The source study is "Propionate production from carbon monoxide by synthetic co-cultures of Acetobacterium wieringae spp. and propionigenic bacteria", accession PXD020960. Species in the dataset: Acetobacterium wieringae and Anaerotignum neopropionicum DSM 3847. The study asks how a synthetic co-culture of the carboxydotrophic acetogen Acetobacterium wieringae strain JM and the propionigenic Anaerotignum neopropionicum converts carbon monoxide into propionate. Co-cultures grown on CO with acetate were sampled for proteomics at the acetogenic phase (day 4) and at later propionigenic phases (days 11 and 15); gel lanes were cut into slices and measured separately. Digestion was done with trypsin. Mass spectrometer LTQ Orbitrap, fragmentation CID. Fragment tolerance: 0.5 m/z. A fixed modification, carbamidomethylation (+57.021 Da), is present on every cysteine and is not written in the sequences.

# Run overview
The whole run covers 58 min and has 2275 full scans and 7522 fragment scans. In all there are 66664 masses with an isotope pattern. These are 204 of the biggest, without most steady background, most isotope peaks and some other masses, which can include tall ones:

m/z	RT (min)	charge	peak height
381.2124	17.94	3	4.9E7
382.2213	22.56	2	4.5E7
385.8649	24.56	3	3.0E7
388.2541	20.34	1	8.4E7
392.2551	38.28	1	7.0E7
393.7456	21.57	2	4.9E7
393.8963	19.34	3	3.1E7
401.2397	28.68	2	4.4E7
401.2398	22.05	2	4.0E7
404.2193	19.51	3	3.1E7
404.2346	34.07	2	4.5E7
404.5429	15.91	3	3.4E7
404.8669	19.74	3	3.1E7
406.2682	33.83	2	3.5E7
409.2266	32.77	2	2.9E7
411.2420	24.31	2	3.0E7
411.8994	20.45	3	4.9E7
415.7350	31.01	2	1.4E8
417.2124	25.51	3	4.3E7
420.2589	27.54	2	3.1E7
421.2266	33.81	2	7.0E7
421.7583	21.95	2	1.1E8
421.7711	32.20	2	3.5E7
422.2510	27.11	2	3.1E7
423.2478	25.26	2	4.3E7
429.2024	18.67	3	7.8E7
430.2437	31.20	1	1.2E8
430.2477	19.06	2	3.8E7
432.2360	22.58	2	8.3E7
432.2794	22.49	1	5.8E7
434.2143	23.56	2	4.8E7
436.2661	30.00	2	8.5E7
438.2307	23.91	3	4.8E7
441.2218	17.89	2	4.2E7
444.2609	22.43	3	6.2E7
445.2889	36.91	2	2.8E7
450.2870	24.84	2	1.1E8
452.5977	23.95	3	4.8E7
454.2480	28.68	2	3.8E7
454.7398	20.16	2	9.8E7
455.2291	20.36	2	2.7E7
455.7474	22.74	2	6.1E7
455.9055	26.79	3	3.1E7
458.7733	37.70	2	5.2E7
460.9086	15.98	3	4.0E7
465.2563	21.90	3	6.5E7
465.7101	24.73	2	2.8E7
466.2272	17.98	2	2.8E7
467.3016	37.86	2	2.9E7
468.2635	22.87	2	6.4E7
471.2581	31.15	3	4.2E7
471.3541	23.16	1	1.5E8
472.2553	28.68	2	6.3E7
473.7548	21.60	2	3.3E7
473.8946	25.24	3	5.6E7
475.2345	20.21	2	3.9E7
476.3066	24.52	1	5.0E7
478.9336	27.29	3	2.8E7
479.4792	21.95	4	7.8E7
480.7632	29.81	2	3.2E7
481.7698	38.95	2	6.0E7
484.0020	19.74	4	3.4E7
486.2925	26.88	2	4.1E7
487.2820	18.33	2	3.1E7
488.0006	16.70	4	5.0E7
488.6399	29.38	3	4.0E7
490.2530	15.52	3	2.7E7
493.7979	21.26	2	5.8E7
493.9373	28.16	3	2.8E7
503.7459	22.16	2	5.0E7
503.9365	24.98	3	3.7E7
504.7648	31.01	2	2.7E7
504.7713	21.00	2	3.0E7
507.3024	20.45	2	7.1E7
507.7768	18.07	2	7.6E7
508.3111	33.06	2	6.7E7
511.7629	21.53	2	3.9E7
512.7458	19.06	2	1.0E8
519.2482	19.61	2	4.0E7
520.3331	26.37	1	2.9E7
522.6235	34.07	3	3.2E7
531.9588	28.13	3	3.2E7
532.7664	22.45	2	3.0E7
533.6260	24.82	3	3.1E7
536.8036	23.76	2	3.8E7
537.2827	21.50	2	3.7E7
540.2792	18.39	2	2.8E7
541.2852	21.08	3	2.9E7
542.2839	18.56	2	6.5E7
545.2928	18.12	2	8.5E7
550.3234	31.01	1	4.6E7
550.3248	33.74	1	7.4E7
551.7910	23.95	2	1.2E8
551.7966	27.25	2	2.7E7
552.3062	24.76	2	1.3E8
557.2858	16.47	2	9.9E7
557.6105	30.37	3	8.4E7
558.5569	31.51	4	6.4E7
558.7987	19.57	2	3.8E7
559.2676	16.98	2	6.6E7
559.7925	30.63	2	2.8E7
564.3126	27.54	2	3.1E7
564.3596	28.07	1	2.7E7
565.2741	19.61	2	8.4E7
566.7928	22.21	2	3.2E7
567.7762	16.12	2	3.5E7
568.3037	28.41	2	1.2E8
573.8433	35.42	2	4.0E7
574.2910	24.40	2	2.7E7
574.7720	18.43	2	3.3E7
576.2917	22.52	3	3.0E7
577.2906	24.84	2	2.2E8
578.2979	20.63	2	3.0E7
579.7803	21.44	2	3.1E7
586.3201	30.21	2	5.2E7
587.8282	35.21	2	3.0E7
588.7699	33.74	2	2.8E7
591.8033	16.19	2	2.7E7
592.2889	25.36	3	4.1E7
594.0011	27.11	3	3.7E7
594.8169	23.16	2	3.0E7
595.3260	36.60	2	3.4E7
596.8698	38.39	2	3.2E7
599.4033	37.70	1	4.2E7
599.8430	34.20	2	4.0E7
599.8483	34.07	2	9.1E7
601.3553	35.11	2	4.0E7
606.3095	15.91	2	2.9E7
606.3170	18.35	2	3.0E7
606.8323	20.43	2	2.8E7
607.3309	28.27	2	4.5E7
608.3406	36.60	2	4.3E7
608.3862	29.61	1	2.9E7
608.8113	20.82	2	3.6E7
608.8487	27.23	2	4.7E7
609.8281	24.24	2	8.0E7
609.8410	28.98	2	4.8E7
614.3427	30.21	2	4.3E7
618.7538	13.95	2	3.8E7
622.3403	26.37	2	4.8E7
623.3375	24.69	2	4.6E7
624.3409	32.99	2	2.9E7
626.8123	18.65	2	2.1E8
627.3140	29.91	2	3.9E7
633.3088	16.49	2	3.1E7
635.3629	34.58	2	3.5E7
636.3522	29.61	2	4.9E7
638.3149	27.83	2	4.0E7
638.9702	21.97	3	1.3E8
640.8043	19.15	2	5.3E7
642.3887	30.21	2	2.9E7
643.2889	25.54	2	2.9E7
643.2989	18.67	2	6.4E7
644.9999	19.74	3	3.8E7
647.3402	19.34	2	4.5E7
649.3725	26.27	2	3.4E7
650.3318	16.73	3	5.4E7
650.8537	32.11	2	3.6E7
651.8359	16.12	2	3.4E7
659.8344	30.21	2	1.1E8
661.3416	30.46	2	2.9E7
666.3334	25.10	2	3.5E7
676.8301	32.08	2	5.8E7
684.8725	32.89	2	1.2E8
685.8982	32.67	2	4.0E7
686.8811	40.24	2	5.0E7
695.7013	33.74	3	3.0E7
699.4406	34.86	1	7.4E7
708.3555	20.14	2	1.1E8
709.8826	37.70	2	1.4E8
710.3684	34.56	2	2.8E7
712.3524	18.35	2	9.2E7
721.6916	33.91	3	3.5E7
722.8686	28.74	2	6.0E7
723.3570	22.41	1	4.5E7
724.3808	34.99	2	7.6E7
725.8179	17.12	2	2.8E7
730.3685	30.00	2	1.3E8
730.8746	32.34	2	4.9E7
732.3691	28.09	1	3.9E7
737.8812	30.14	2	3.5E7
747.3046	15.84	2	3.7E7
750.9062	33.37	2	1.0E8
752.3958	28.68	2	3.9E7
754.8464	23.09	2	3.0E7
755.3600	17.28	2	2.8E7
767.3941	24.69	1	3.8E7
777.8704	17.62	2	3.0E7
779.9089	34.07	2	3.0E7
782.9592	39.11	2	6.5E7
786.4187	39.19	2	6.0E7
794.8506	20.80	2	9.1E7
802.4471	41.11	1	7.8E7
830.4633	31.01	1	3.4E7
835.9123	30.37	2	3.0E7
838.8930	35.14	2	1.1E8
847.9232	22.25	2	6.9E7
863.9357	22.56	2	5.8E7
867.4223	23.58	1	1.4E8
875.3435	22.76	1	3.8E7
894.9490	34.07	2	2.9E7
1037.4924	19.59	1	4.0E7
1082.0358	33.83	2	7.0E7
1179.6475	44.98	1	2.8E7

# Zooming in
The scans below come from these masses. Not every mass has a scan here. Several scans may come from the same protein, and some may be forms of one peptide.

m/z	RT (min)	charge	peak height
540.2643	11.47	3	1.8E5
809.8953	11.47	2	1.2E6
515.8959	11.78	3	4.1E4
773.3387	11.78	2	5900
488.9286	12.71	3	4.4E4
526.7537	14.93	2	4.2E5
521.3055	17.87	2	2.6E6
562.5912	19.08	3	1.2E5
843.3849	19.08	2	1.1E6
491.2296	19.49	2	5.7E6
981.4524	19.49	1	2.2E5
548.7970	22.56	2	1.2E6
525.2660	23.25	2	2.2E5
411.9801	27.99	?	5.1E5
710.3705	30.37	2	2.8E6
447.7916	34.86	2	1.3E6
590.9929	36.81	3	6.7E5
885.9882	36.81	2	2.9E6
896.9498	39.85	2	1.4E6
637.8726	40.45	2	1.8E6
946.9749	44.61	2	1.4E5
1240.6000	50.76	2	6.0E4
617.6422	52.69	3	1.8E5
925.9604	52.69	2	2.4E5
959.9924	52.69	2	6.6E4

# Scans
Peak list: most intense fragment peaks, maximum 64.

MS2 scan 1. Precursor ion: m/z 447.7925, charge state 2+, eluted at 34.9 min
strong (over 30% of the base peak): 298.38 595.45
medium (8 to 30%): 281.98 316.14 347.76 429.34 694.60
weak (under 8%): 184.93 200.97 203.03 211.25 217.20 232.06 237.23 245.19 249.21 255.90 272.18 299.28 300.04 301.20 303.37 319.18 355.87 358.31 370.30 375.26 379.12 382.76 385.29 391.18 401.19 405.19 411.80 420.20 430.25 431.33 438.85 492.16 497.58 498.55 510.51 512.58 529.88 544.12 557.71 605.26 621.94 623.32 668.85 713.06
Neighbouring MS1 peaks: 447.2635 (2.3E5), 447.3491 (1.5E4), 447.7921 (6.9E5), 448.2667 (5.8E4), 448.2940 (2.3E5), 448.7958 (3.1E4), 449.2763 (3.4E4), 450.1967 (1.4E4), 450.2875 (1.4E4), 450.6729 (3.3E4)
Assigned peaks:
200.97: b2
281.98: b3-H2O
298.38: y5++
300.04: b3
347.76: y6++
379.12: b4-H2O
385.29: y3
438.85: parent-H2O++
498.55: y4
510.51: b5
595.45: y5
623.32: b6
694.60: y6
Proposed peptide: LSVPLIPR
Chance of being right: 0.99
Alternative assignments: none found

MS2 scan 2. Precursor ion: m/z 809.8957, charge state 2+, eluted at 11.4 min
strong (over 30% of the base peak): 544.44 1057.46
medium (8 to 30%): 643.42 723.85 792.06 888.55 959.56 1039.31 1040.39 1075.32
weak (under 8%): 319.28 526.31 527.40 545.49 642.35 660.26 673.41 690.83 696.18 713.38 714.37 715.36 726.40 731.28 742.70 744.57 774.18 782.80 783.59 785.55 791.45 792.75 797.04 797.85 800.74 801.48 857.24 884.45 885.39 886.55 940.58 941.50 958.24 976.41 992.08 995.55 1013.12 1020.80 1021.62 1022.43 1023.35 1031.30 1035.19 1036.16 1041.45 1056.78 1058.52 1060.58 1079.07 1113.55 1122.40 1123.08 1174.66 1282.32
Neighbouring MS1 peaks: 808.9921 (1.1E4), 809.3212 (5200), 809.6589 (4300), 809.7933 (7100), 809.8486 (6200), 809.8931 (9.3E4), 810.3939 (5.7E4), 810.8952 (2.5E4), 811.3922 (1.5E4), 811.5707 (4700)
Assigned peaks:
544.44: y5
545.49: y5 isotope
642.35: b7-H2O
643.42: y6
713.38: b8-H2O
723.85: y15++
731.28: b8
783.59: y8-H2O
888.55: y9
959.56: y10
1057.46: b12-H2O
1060.58: y11
1174.66: y12
Proposed peptide: TATGNNTASGTVPQSGR
Chance of being right: 0.99
Alternative assignments: none found

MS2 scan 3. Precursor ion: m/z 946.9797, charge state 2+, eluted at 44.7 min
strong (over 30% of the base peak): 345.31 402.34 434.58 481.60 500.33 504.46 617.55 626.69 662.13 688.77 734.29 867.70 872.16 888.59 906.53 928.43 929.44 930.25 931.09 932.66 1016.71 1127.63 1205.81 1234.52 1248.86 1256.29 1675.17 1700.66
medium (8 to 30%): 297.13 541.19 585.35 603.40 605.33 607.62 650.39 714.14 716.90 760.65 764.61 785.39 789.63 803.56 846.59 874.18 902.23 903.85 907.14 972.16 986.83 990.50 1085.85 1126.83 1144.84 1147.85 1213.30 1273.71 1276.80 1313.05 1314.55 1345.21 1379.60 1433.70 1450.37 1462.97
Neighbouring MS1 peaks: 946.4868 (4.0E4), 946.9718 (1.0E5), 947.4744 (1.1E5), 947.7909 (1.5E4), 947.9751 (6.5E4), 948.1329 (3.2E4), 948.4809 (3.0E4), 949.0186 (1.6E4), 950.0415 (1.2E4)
Assigned peaks:
504.46: y4
603.40: b6-NH3
617.55: y5
688.77: y6
789.63: y7
803.56: y14++
903.85: y8
990.50: b9
1016.71: y9
1126.83: y10-H2O
1144.84: y10
1205.81: b11
1273.71: y11
1276.80: b12
Proposed peptide: ADTAFNEQLNTALDTLR
Chance of being right: 0.90
Alternative assignments: none found

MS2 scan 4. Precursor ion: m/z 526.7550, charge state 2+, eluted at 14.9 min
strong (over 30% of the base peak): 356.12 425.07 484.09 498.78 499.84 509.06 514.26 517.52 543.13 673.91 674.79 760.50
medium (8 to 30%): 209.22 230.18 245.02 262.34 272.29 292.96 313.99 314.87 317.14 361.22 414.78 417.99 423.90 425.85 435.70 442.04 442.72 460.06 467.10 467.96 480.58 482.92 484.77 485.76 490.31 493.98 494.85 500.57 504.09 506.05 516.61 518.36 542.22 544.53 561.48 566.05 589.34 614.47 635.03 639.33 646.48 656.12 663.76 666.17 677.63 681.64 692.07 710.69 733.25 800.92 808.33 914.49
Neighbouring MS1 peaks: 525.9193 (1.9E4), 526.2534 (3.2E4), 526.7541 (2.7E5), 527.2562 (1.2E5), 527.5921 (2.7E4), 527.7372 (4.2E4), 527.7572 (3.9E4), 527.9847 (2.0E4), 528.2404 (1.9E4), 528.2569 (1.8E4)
Assigned peaks:
262.34: y2
292.96: b2
361.22: y3
490.31: y4
517.52: parent-H2O++
589.34: y5
646.48: y6
760.50: y7
Proposed peptide: YENGVEVSR
Chance of being right: 0.85
Alternative assignments: none found

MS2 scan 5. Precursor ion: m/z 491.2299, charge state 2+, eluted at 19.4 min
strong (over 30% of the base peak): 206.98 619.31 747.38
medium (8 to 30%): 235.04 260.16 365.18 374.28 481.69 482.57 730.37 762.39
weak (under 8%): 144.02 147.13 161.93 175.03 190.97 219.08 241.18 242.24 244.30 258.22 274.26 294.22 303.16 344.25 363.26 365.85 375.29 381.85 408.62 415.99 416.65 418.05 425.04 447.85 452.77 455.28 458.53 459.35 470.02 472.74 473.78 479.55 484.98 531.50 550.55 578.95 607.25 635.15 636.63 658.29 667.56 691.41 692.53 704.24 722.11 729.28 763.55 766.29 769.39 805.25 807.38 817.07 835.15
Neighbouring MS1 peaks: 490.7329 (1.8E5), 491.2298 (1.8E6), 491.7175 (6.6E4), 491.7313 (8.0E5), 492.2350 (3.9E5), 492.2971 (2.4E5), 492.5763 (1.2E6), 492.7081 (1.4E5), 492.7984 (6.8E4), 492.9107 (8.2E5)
Assigned peaks:
206.98: a2
235.04: b2
260.16: y2
363.26: b3
365.18: y6-H2O++
374.28: y6++
447.85: y7++
619.31: y5
704.24: b6-H2O
722.11: b6
729.28: y6-H2O
730.37: y6-NH3
747.38: y6
835.15: b7
Proposed peptide: SFQEDDLK
Chance of being right: 0.99
Alternative assignments: none found

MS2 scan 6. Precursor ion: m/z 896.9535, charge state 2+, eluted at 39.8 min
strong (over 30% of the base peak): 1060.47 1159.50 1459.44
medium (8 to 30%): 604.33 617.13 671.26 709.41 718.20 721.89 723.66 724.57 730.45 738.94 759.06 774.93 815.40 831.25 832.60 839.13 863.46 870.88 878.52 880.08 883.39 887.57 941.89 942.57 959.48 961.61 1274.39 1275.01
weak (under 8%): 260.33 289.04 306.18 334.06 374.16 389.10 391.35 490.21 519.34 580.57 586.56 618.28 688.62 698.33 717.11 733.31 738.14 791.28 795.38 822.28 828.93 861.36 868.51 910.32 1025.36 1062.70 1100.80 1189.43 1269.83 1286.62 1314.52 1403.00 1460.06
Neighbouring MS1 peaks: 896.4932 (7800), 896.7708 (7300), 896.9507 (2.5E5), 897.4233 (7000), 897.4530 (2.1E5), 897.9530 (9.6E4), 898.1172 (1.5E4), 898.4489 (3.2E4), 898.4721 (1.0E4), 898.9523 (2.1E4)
Assigned peaks:
260.33: y2
306.18: a2
334.06: b2
389.10: y3
490.21: y4
519.34: b4
604.33: y5
617.13: b5-NH3
618.28: b5-NH3 isotope
717.11: y6
730.45: y13++
733.31: b6
831.25: y7
959.48: y8
1060.47: y9
1159.50: y10
1189.43: b10
1274.39: y11
1286.62: b11-NH3
1459.44: y13
Proposed peptide: WFGQDVTQNINTELK
Chance of being right: 0.99
Alternative assignments: none found

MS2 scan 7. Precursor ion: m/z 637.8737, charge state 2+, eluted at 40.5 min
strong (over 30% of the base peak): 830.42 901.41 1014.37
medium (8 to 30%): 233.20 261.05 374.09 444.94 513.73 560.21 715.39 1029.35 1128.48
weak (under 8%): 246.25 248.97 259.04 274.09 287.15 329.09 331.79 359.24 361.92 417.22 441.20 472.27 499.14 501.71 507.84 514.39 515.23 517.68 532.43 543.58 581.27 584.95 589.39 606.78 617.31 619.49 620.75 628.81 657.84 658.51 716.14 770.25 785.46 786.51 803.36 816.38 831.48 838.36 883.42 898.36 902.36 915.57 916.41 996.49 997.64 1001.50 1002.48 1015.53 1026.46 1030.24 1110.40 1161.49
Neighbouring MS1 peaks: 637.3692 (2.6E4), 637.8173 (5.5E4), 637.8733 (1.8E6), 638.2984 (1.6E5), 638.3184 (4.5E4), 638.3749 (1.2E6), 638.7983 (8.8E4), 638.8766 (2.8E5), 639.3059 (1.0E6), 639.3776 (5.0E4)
Assigned peaks:
233.20: a2
246.25: y2
261.05: b2
359.24: y3
374.09: b3
417.22: a4
444.94: b4
472.27: y4
507.84: y10++
560.21: b5
581.27: y11++
628.81: parent-H2O++
715.39: y7
785.46: b8-H2O
786.51: b8-H2O isotope
803.36: b8
830.42: y8
831.48: y8 isotope
898.36: b9-H2O
901.41: y9
902.36: y9 isotope
916.41: b9
1001.50: a10
1014.37: y10
1015.53: y10 isotope
1029.35: b10
1030.24: b10 isotope
1128.48: b11
1161.49: y11
Proposed peptide: IFLADGDALIVK
Chance of being right: 0.99
Alternative assignments: none found

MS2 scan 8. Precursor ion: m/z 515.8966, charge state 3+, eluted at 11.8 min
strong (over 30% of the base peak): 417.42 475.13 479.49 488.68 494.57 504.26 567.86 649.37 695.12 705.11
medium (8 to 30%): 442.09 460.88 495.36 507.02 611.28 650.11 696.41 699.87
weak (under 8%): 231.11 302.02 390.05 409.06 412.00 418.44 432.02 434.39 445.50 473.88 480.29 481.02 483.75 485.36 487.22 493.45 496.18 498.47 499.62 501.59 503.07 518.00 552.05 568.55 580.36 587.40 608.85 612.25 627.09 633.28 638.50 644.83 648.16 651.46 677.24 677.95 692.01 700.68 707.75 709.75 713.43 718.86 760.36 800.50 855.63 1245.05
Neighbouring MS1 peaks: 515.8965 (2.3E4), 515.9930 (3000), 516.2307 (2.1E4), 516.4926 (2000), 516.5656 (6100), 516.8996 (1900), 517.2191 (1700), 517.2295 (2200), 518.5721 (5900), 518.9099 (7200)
Assigned peaks:
231.11: b2-H2O
417.42: y8++
460.88: y13-H2O+++
475.13: y9++
567.86: y11++
649.37: y12++
695.12: b6-H2O
699.87: y13++
713.43: b6
Proposed peptide: M(+15.99)TYGEDGKEEGSVK
Chance of being right: 0.99
Alternative assignments: none found

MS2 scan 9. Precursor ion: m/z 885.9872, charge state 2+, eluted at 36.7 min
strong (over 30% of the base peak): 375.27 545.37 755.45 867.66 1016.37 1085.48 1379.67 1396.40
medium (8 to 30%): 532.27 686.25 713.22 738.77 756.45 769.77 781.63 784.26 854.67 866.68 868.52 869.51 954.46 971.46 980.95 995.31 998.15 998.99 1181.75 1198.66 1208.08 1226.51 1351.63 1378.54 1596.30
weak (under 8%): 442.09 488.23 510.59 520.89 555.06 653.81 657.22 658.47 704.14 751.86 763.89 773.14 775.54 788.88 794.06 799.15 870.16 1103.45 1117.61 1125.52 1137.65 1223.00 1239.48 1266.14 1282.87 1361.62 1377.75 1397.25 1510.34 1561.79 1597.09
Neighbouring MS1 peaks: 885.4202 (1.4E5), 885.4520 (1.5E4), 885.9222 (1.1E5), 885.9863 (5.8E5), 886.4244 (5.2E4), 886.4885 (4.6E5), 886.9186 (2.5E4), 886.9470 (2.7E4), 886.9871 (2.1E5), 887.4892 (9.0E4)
Assigned peaks:
375.27: y3
488.23: y4
545.37: y5
555.06: b6-H2O
686.25: b7
755.45: y7
756.45: y7 isotope
773.14: b8
794.06: y15++
1016.37: b10
1085.48: y10
1198.66: y11
1226.51: b12
1378.54: b14-H2O
1379.67: b14-NH3
1396.40: b14
1397.25: b14 isotope
Proposed peptide: AISSDVLSNEPIGITVR
Chance of being right: 0.99
Alternative assignments: none found

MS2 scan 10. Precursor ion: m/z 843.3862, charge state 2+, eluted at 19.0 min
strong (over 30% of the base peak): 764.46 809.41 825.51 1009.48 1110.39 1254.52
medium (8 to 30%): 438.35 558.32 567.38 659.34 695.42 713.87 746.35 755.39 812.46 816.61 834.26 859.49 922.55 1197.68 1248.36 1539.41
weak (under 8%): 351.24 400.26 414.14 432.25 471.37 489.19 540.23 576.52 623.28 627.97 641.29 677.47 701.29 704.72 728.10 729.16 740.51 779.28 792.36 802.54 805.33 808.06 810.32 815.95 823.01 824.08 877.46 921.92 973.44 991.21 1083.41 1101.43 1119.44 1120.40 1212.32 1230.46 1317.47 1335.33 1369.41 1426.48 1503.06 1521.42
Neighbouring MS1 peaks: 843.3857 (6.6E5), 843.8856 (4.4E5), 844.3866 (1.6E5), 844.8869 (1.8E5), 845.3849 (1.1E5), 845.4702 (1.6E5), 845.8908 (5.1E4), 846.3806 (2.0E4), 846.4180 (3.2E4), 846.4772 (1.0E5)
Assigned peaks:
351.24: y3
414.14: b5-H2O
432.25: b5
438.35: y4
471.37: b6-H2O
489.19: b6
558.32: b7-H2O
567.38: y5
627.97: y12++
659.34: b8-H2O
695.42: y6
713.87: y14++
746.35: b9-H2O
755.39: y15-H2O++
764.46: b9 or y15++
792.36: y7-NH3
809.41: y7
810.32: y7 isotope
834.26: parent-H2O++
859.49: b10-H2O
877.46: b10
922.55: y8
973.44: b11-H2O
1009.48: y9
1101.43: b12-H2O
1110.39: y10
1119.44: b12
1120.40: b12 isotope
1197.68: y11
1230.46: b13-H2O
1248.36: b13
1254.52: y12
1317.47: b14-H2O
1539.41: b16
Proposed peptide: SATGDGSTSINQESGFK
Chance of being right: 0.99
Alternative assignments: none found

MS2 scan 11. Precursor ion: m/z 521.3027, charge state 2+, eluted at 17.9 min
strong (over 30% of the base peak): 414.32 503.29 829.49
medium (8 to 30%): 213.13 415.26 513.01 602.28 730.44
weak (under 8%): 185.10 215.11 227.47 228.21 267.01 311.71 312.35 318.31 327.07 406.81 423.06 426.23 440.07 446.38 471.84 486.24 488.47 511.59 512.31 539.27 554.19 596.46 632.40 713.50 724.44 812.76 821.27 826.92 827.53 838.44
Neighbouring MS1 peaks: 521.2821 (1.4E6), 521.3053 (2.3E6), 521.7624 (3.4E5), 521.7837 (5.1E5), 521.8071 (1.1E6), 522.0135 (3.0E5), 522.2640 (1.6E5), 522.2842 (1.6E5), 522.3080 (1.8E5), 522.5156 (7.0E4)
Assigned peaks:
185.10: a2
213.13: b2
312.35: b3
318.31: y3
446.38: y4
503.29: y5
512.31: parent-H2O++
539.27: b5
602.28: y6
713.50: y7-NH3
724.44: b7
730.44: y7
829.49: y8
Proposed peptide: IVVQVGQNGK
Chance of being right: 0.90
Alternative assignments: none found

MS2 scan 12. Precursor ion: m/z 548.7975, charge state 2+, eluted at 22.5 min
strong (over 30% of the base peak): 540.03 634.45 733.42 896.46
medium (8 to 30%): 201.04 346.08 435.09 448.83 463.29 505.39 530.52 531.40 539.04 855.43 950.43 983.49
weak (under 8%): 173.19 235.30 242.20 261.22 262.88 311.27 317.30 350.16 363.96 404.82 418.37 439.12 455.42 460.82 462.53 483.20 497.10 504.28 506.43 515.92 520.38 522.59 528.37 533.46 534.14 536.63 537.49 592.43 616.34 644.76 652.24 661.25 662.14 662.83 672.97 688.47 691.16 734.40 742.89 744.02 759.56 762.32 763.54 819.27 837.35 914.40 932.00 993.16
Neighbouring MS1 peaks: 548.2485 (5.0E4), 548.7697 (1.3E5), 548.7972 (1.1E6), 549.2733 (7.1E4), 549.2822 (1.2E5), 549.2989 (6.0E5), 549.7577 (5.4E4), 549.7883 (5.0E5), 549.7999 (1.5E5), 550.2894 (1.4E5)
Assigned peaks:
173.19: a2
201.04: b2
242.20: y2-H2O
317.30: y3
346.08: b3-H2O
418.37: y4
448.83: y8++
463.29: b4
505.39: y5
506.43: y5 isotope
540.03: parent-H2O++
592.43: b5
616.34: y6-H2O
634.45: y6
661.25: b6-H2O
662.14: b6-H2O isotope
733.42: y7
734.40: y7 isotope
762.32: b7-H2O
837.35: b8
896.46: y8
950.43: b9
983.49: y9
Proposed peptide: ISYVESTGIK
Chance of being right: 0.99
Alternative assignments: none found

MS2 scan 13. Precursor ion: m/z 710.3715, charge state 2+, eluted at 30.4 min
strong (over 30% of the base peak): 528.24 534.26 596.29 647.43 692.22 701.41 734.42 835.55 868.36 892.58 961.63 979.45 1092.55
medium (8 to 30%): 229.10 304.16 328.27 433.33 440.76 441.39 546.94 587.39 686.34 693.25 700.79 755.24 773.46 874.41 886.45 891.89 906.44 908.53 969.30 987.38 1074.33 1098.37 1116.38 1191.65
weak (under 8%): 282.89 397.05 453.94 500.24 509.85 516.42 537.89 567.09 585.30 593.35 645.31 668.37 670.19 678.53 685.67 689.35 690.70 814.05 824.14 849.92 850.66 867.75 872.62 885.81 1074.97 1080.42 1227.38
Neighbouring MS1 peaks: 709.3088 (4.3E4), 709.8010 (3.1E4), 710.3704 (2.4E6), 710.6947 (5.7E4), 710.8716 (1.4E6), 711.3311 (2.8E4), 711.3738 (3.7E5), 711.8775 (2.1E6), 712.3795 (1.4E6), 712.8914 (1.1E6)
Assigned peaks:
229.10: b2
304.16: y2
328.27: b3
433.33: y3
441.39: b4
500.24: a5
528.24: b5
534.26: y4
546.94: y10++
585.30: b6
587.39: y11-H2O++
596.29: y11++
647.43: y5
668.37: b7-H2O
686.34: b7
701.41: parent-H2O++
734.42: y6
773.46: b8
835.55: y7
874.41: y8-H2O
886.45: b9
892.58: y8
979.45: y9
987.38: b10
1092.55: y10
1116.38: b11
1191.65: y11
Proposed peptide: DIVLSGTSITEER
Chance of being right: 0.99
Alternative assignments: none found

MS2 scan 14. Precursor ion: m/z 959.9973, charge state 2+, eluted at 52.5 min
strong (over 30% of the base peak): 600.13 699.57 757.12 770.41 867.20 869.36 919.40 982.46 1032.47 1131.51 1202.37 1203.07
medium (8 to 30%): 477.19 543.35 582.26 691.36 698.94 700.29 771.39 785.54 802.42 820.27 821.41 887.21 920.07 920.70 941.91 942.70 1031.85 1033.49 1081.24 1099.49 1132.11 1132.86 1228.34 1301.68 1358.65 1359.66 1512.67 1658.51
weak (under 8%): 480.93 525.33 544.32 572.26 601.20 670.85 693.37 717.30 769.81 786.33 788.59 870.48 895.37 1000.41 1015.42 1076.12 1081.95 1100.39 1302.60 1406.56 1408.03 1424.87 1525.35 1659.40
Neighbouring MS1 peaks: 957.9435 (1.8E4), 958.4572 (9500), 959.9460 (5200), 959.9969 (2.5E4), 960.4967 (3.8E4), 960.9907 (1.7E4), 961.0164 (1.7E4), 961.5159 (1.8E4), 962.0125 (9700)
Assigned peaks:
477.19: y4
572.26: y5-H2O
600.13: b7-H2O
601.20: b7-H2O isotope
670.85: y13-H2O++
691.36: y6
717.30: b8
757.12: y15++
785.54: y16++
820.27: y7
821.41: y7 isotope
867.20: y17++
869.36: b10-H2O
870.48: b10-H2O isotope
887.21: b10
895.37: y18++
919.40: y8
982.46: b11-H2O
1000.41: b11
1015.42: y9-NH3
1032.47: y9
1033.49: y9 isotope
1099.49: b12
1100.39: b12 isotope
1131.51: y10
1301.68: y12
1302.60: y12 isotope
1358.65: y13
1359.66: y13 isotope
1512.67: y15
Proposed peptide: EGYGPGGVAVIVETLTDNK
Chance of being right: 0.99
Alternative assignments: none found

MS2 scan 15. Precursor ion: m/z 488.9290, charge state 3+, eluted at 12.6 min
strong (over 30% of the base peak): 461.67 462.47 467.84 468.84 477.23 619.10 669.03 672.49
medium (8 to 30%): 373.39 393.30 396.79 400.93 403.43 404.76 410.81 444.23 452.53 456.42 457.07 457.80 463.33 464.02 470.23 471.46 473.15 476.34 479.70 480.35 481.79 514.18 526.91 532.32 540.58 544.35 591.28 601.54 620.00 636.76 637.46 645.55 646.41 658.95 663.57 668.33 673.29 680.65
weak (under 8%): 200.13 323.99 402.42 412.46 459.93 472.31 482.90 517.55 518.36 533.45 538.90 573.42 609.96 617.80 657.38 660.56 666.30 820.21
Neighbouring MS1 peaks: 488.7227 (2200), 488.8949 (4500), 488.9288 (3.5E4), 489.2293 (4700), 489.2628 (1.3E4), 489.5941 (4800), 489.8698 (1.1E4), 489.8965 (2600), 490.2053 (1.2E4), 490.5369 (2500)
Assigned peaks:
396.79: y7++
403.43: y4
410.81: b8++
461.67: y8++
473.15: b5
532.32: y5
533.45: y5 isotope
540.58: y10++
544.35: b6
645.55: y6
669.03: y13++
Proposed peptide: KGVTSAEM(+15.99)IEAGKK
Chance of being right: 0.99
Alternative assignments: none found

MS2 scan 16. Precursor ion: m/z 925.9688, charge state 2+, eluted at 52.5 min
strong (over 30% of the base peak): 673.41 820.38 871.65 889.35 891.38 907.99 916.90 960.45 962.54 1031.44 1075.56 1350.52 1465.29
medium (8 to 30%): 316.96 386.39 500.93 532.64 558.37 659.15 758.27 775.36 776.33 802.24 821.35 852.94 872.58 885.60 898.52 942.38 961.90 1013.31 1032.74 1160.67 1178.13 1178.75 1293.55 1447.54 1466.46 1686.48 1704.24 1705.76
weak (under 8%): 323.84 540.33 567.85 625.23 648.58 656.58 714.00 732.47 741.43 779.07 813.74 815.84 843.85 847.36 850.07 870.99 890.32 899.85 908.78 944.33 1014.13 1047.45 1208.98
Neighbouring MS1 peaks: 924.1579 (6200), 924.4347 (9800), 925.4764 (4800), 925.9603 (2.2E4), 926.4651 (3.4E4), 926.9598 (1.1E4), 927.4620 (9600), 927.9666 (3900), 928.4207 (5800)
Assigned peaks:
386.39: y4
500.93: y5
540.33: y6-H2O
558.37: y6
659.15: b6-H2O
673.41: y7
758.27: b7-H2O
779.07: y16-H2O++
802.24: y8-H2O
820.38: y8
821.35: y8 isotope
889.35: b8
890.32: b8 isotope
891.38: y9
916.90: parent-H2O++
942.38: b9-H2O
944.33: y10-H2O
960.45: b9
962.54: y10
1013.31: b10-H2O
1014.13: b10-H2O isotope
1031.44: b10
1075.56: y11
1160.67: b11-H2O
1178.75: b11
1293.55: b12
1350.52: b13
1447.54: b14-H2O
Proposed peptide: EFLATDVIAAFDGDPAAK
Chance of being right: 0.90
Alternative assignments: none found

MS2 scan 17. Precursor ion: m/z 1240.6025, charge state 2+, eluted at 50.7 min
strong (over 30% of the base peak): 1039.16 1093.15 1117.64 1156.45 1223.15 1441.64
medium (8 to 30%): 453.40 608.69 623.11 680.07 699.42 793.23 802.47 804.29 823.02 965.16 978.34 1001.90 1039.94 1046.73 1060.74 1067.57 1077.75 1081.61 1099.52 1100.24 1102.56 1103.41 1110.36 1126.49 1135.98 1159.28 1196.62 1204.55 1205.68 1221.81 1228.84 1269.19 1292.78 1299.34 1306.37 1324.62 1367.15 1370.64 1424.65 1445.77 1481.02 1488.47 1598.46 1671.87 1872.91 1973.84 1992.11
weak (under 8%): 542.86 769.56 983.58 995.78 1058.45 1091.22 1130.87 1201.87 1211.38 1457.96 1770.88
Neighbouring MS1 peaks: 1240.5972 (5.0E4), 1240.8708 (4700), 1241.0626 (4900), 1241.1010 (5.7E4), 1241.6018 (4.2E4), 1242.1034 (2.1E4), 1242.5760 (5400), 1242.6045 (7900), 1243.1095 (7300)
Assigned peaks:
1110.36: y10
1156.45: b12
1211.38: y11
1324.62: y12
1370.64: b14
1424.65: b15-NH3
1441.64: b15
1973.84: y19-H2O
Proposed peptide: STSNVDPLADGVLTAGTNDM(+15.99)YLPL
Chance of being right: 0.70
Alternative assignments: none found

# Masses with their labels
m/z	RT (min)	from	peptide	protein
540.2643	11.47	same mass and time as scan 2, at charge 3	TATGNNTASGTVPQSGR	DUF348 domain-containing protein (A0A1F2PII4)
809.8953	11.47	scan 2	TATGNNTASGTVPQSGR	DUF348 domain-containing protein (A0A1F2PII4)
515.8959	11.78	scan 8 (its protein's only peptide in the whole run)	M(+15.99)TYGEDGKEEGSVK	Flagellar protein FlgN (A0A1F2PF69) (rests on one peptide)
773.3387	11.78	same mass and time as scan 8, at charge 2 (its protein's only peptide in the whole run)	M(+15.99)TYGEDGKEEGSVK	Flagellar protein FlgN (A0A1F2PF69) (rests on one peptide)
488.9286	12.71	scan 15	KGVTSAEM(+15.99)IEAGKK	Oxygen-independent coproporphyrinogen-III oxidase-like protein YqeR (A0A136WIN1)
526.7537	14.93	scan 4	YENGVEVSR	DUF348 domain-containing protein (A0A1F2PII4)
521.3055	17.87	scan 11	IVVQVGQNGK	DUF348 domain-containing protein (A0A1F2PII4)
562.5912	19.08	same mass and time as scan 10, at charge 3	SATGDGSTSINQESGFK	DUF348 domain-containing protein (A0A1F2PII4)
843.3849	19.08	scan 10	SATGDGSTSINQESGFK	DUF348 domain-containing protein (A0A1F2PII4)
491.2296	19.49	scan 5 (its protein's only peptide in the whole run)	SFQEDDLK	yfkO (rests on one peptide)
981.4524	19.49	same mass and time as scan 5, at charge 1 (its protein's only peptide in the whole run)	SFQEDDLK	yfkO (rests on one peptide)
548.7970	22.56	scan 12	ISYVESTGIK	DUF348 domain-containing protein (A0A1F2PII4)
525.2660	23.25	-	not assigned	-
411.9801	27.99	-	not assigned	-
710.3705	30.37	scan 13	DIVLSGTSITEER	ABC transporter substrate-binding protein (A0A1F2PE29)
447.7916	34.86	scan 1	LSVPLIPR	Serine acetyltransferase (A0A5D0WJ46)
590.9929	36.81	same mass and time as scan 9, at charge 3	AISSDVLSNEPIGITVR	ABC transporter substrate-binding protein (A0A1F2PE29)
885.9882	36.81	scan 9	AISSDVLSNEPIGITVR	ABC transporter substrate-binding protein (A0A1F2PE29)
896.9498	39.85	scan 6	WFGQDVTQNINTELK	ABC transporter substrate-binding protein (A0A1F2PE29)
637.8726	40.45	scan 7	IFLADGDALIVK	Oxygen-independent coproporphyrinogen-III oxidase-like protein YqeR (A0A136WIN1)
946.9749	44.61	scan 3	ADTAFNEQLNTALDTLR	ABC transporter substrate-binding protein (A0A1F2PE29)
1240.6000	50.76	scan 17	STSNVDPLADGVLTAGTNDM(+15.99)YLPL (uncertain)	ABC transporter substrate-binding protein (A0A1F2PE29), if the peptide is right
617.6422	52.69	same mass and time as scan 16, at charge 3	EFLATDVIAAFDGDPAAK	Serine acetyltransferase (A0A5D0WJ46)
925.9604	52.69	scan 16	EFLATDVIAAFDGDPAAK	Serine acetyltransferase (A0A5D0WJ46)
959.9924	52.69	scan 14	EGYGPGGVAVIVETLTDNK	Probable transcriptional regulatory protein FXB42_13985 (A0A5D0WJB0)

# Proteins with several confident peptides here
- Scans 1 and 16: 2 peptides of Serine acetyltransferase (FXB42_13320, A0A5D0WJ46, Acetobacterium wieringae). These scans cover residues 124-141 and 168-175 of its 314 residues.
- Scans 2, 4, 10, 11 and 12: 5 peptides of DUF348 domain-containing protein (ACWI_17290, A0A1F2PII4, Acetobacterium wieringae). These scans cover residues 155-164, 184-193, 202-210, 254-270 and 281-297 of its 358 residues.
- Scans 3, 6, 9 and 13: 4 peptides of ABC transporter substrate-binding protein (fliY_2, A0A1F2PE29, Acetobacterium wieringae). These scans cover residues 97-109, 211-227, 229-245 and 257-271 of its 274 residues. Scan 17 may belong here too.
- Scans 7 and 15: 2 peptides of Oxygen-independent coproporphyrinogen-III oxidase-like protein YqeR (hemN_2, A0A136WIN1, Anaerotignum neopropionicum). These scans cover residues 68-79 and 145-158 of its 290 residues.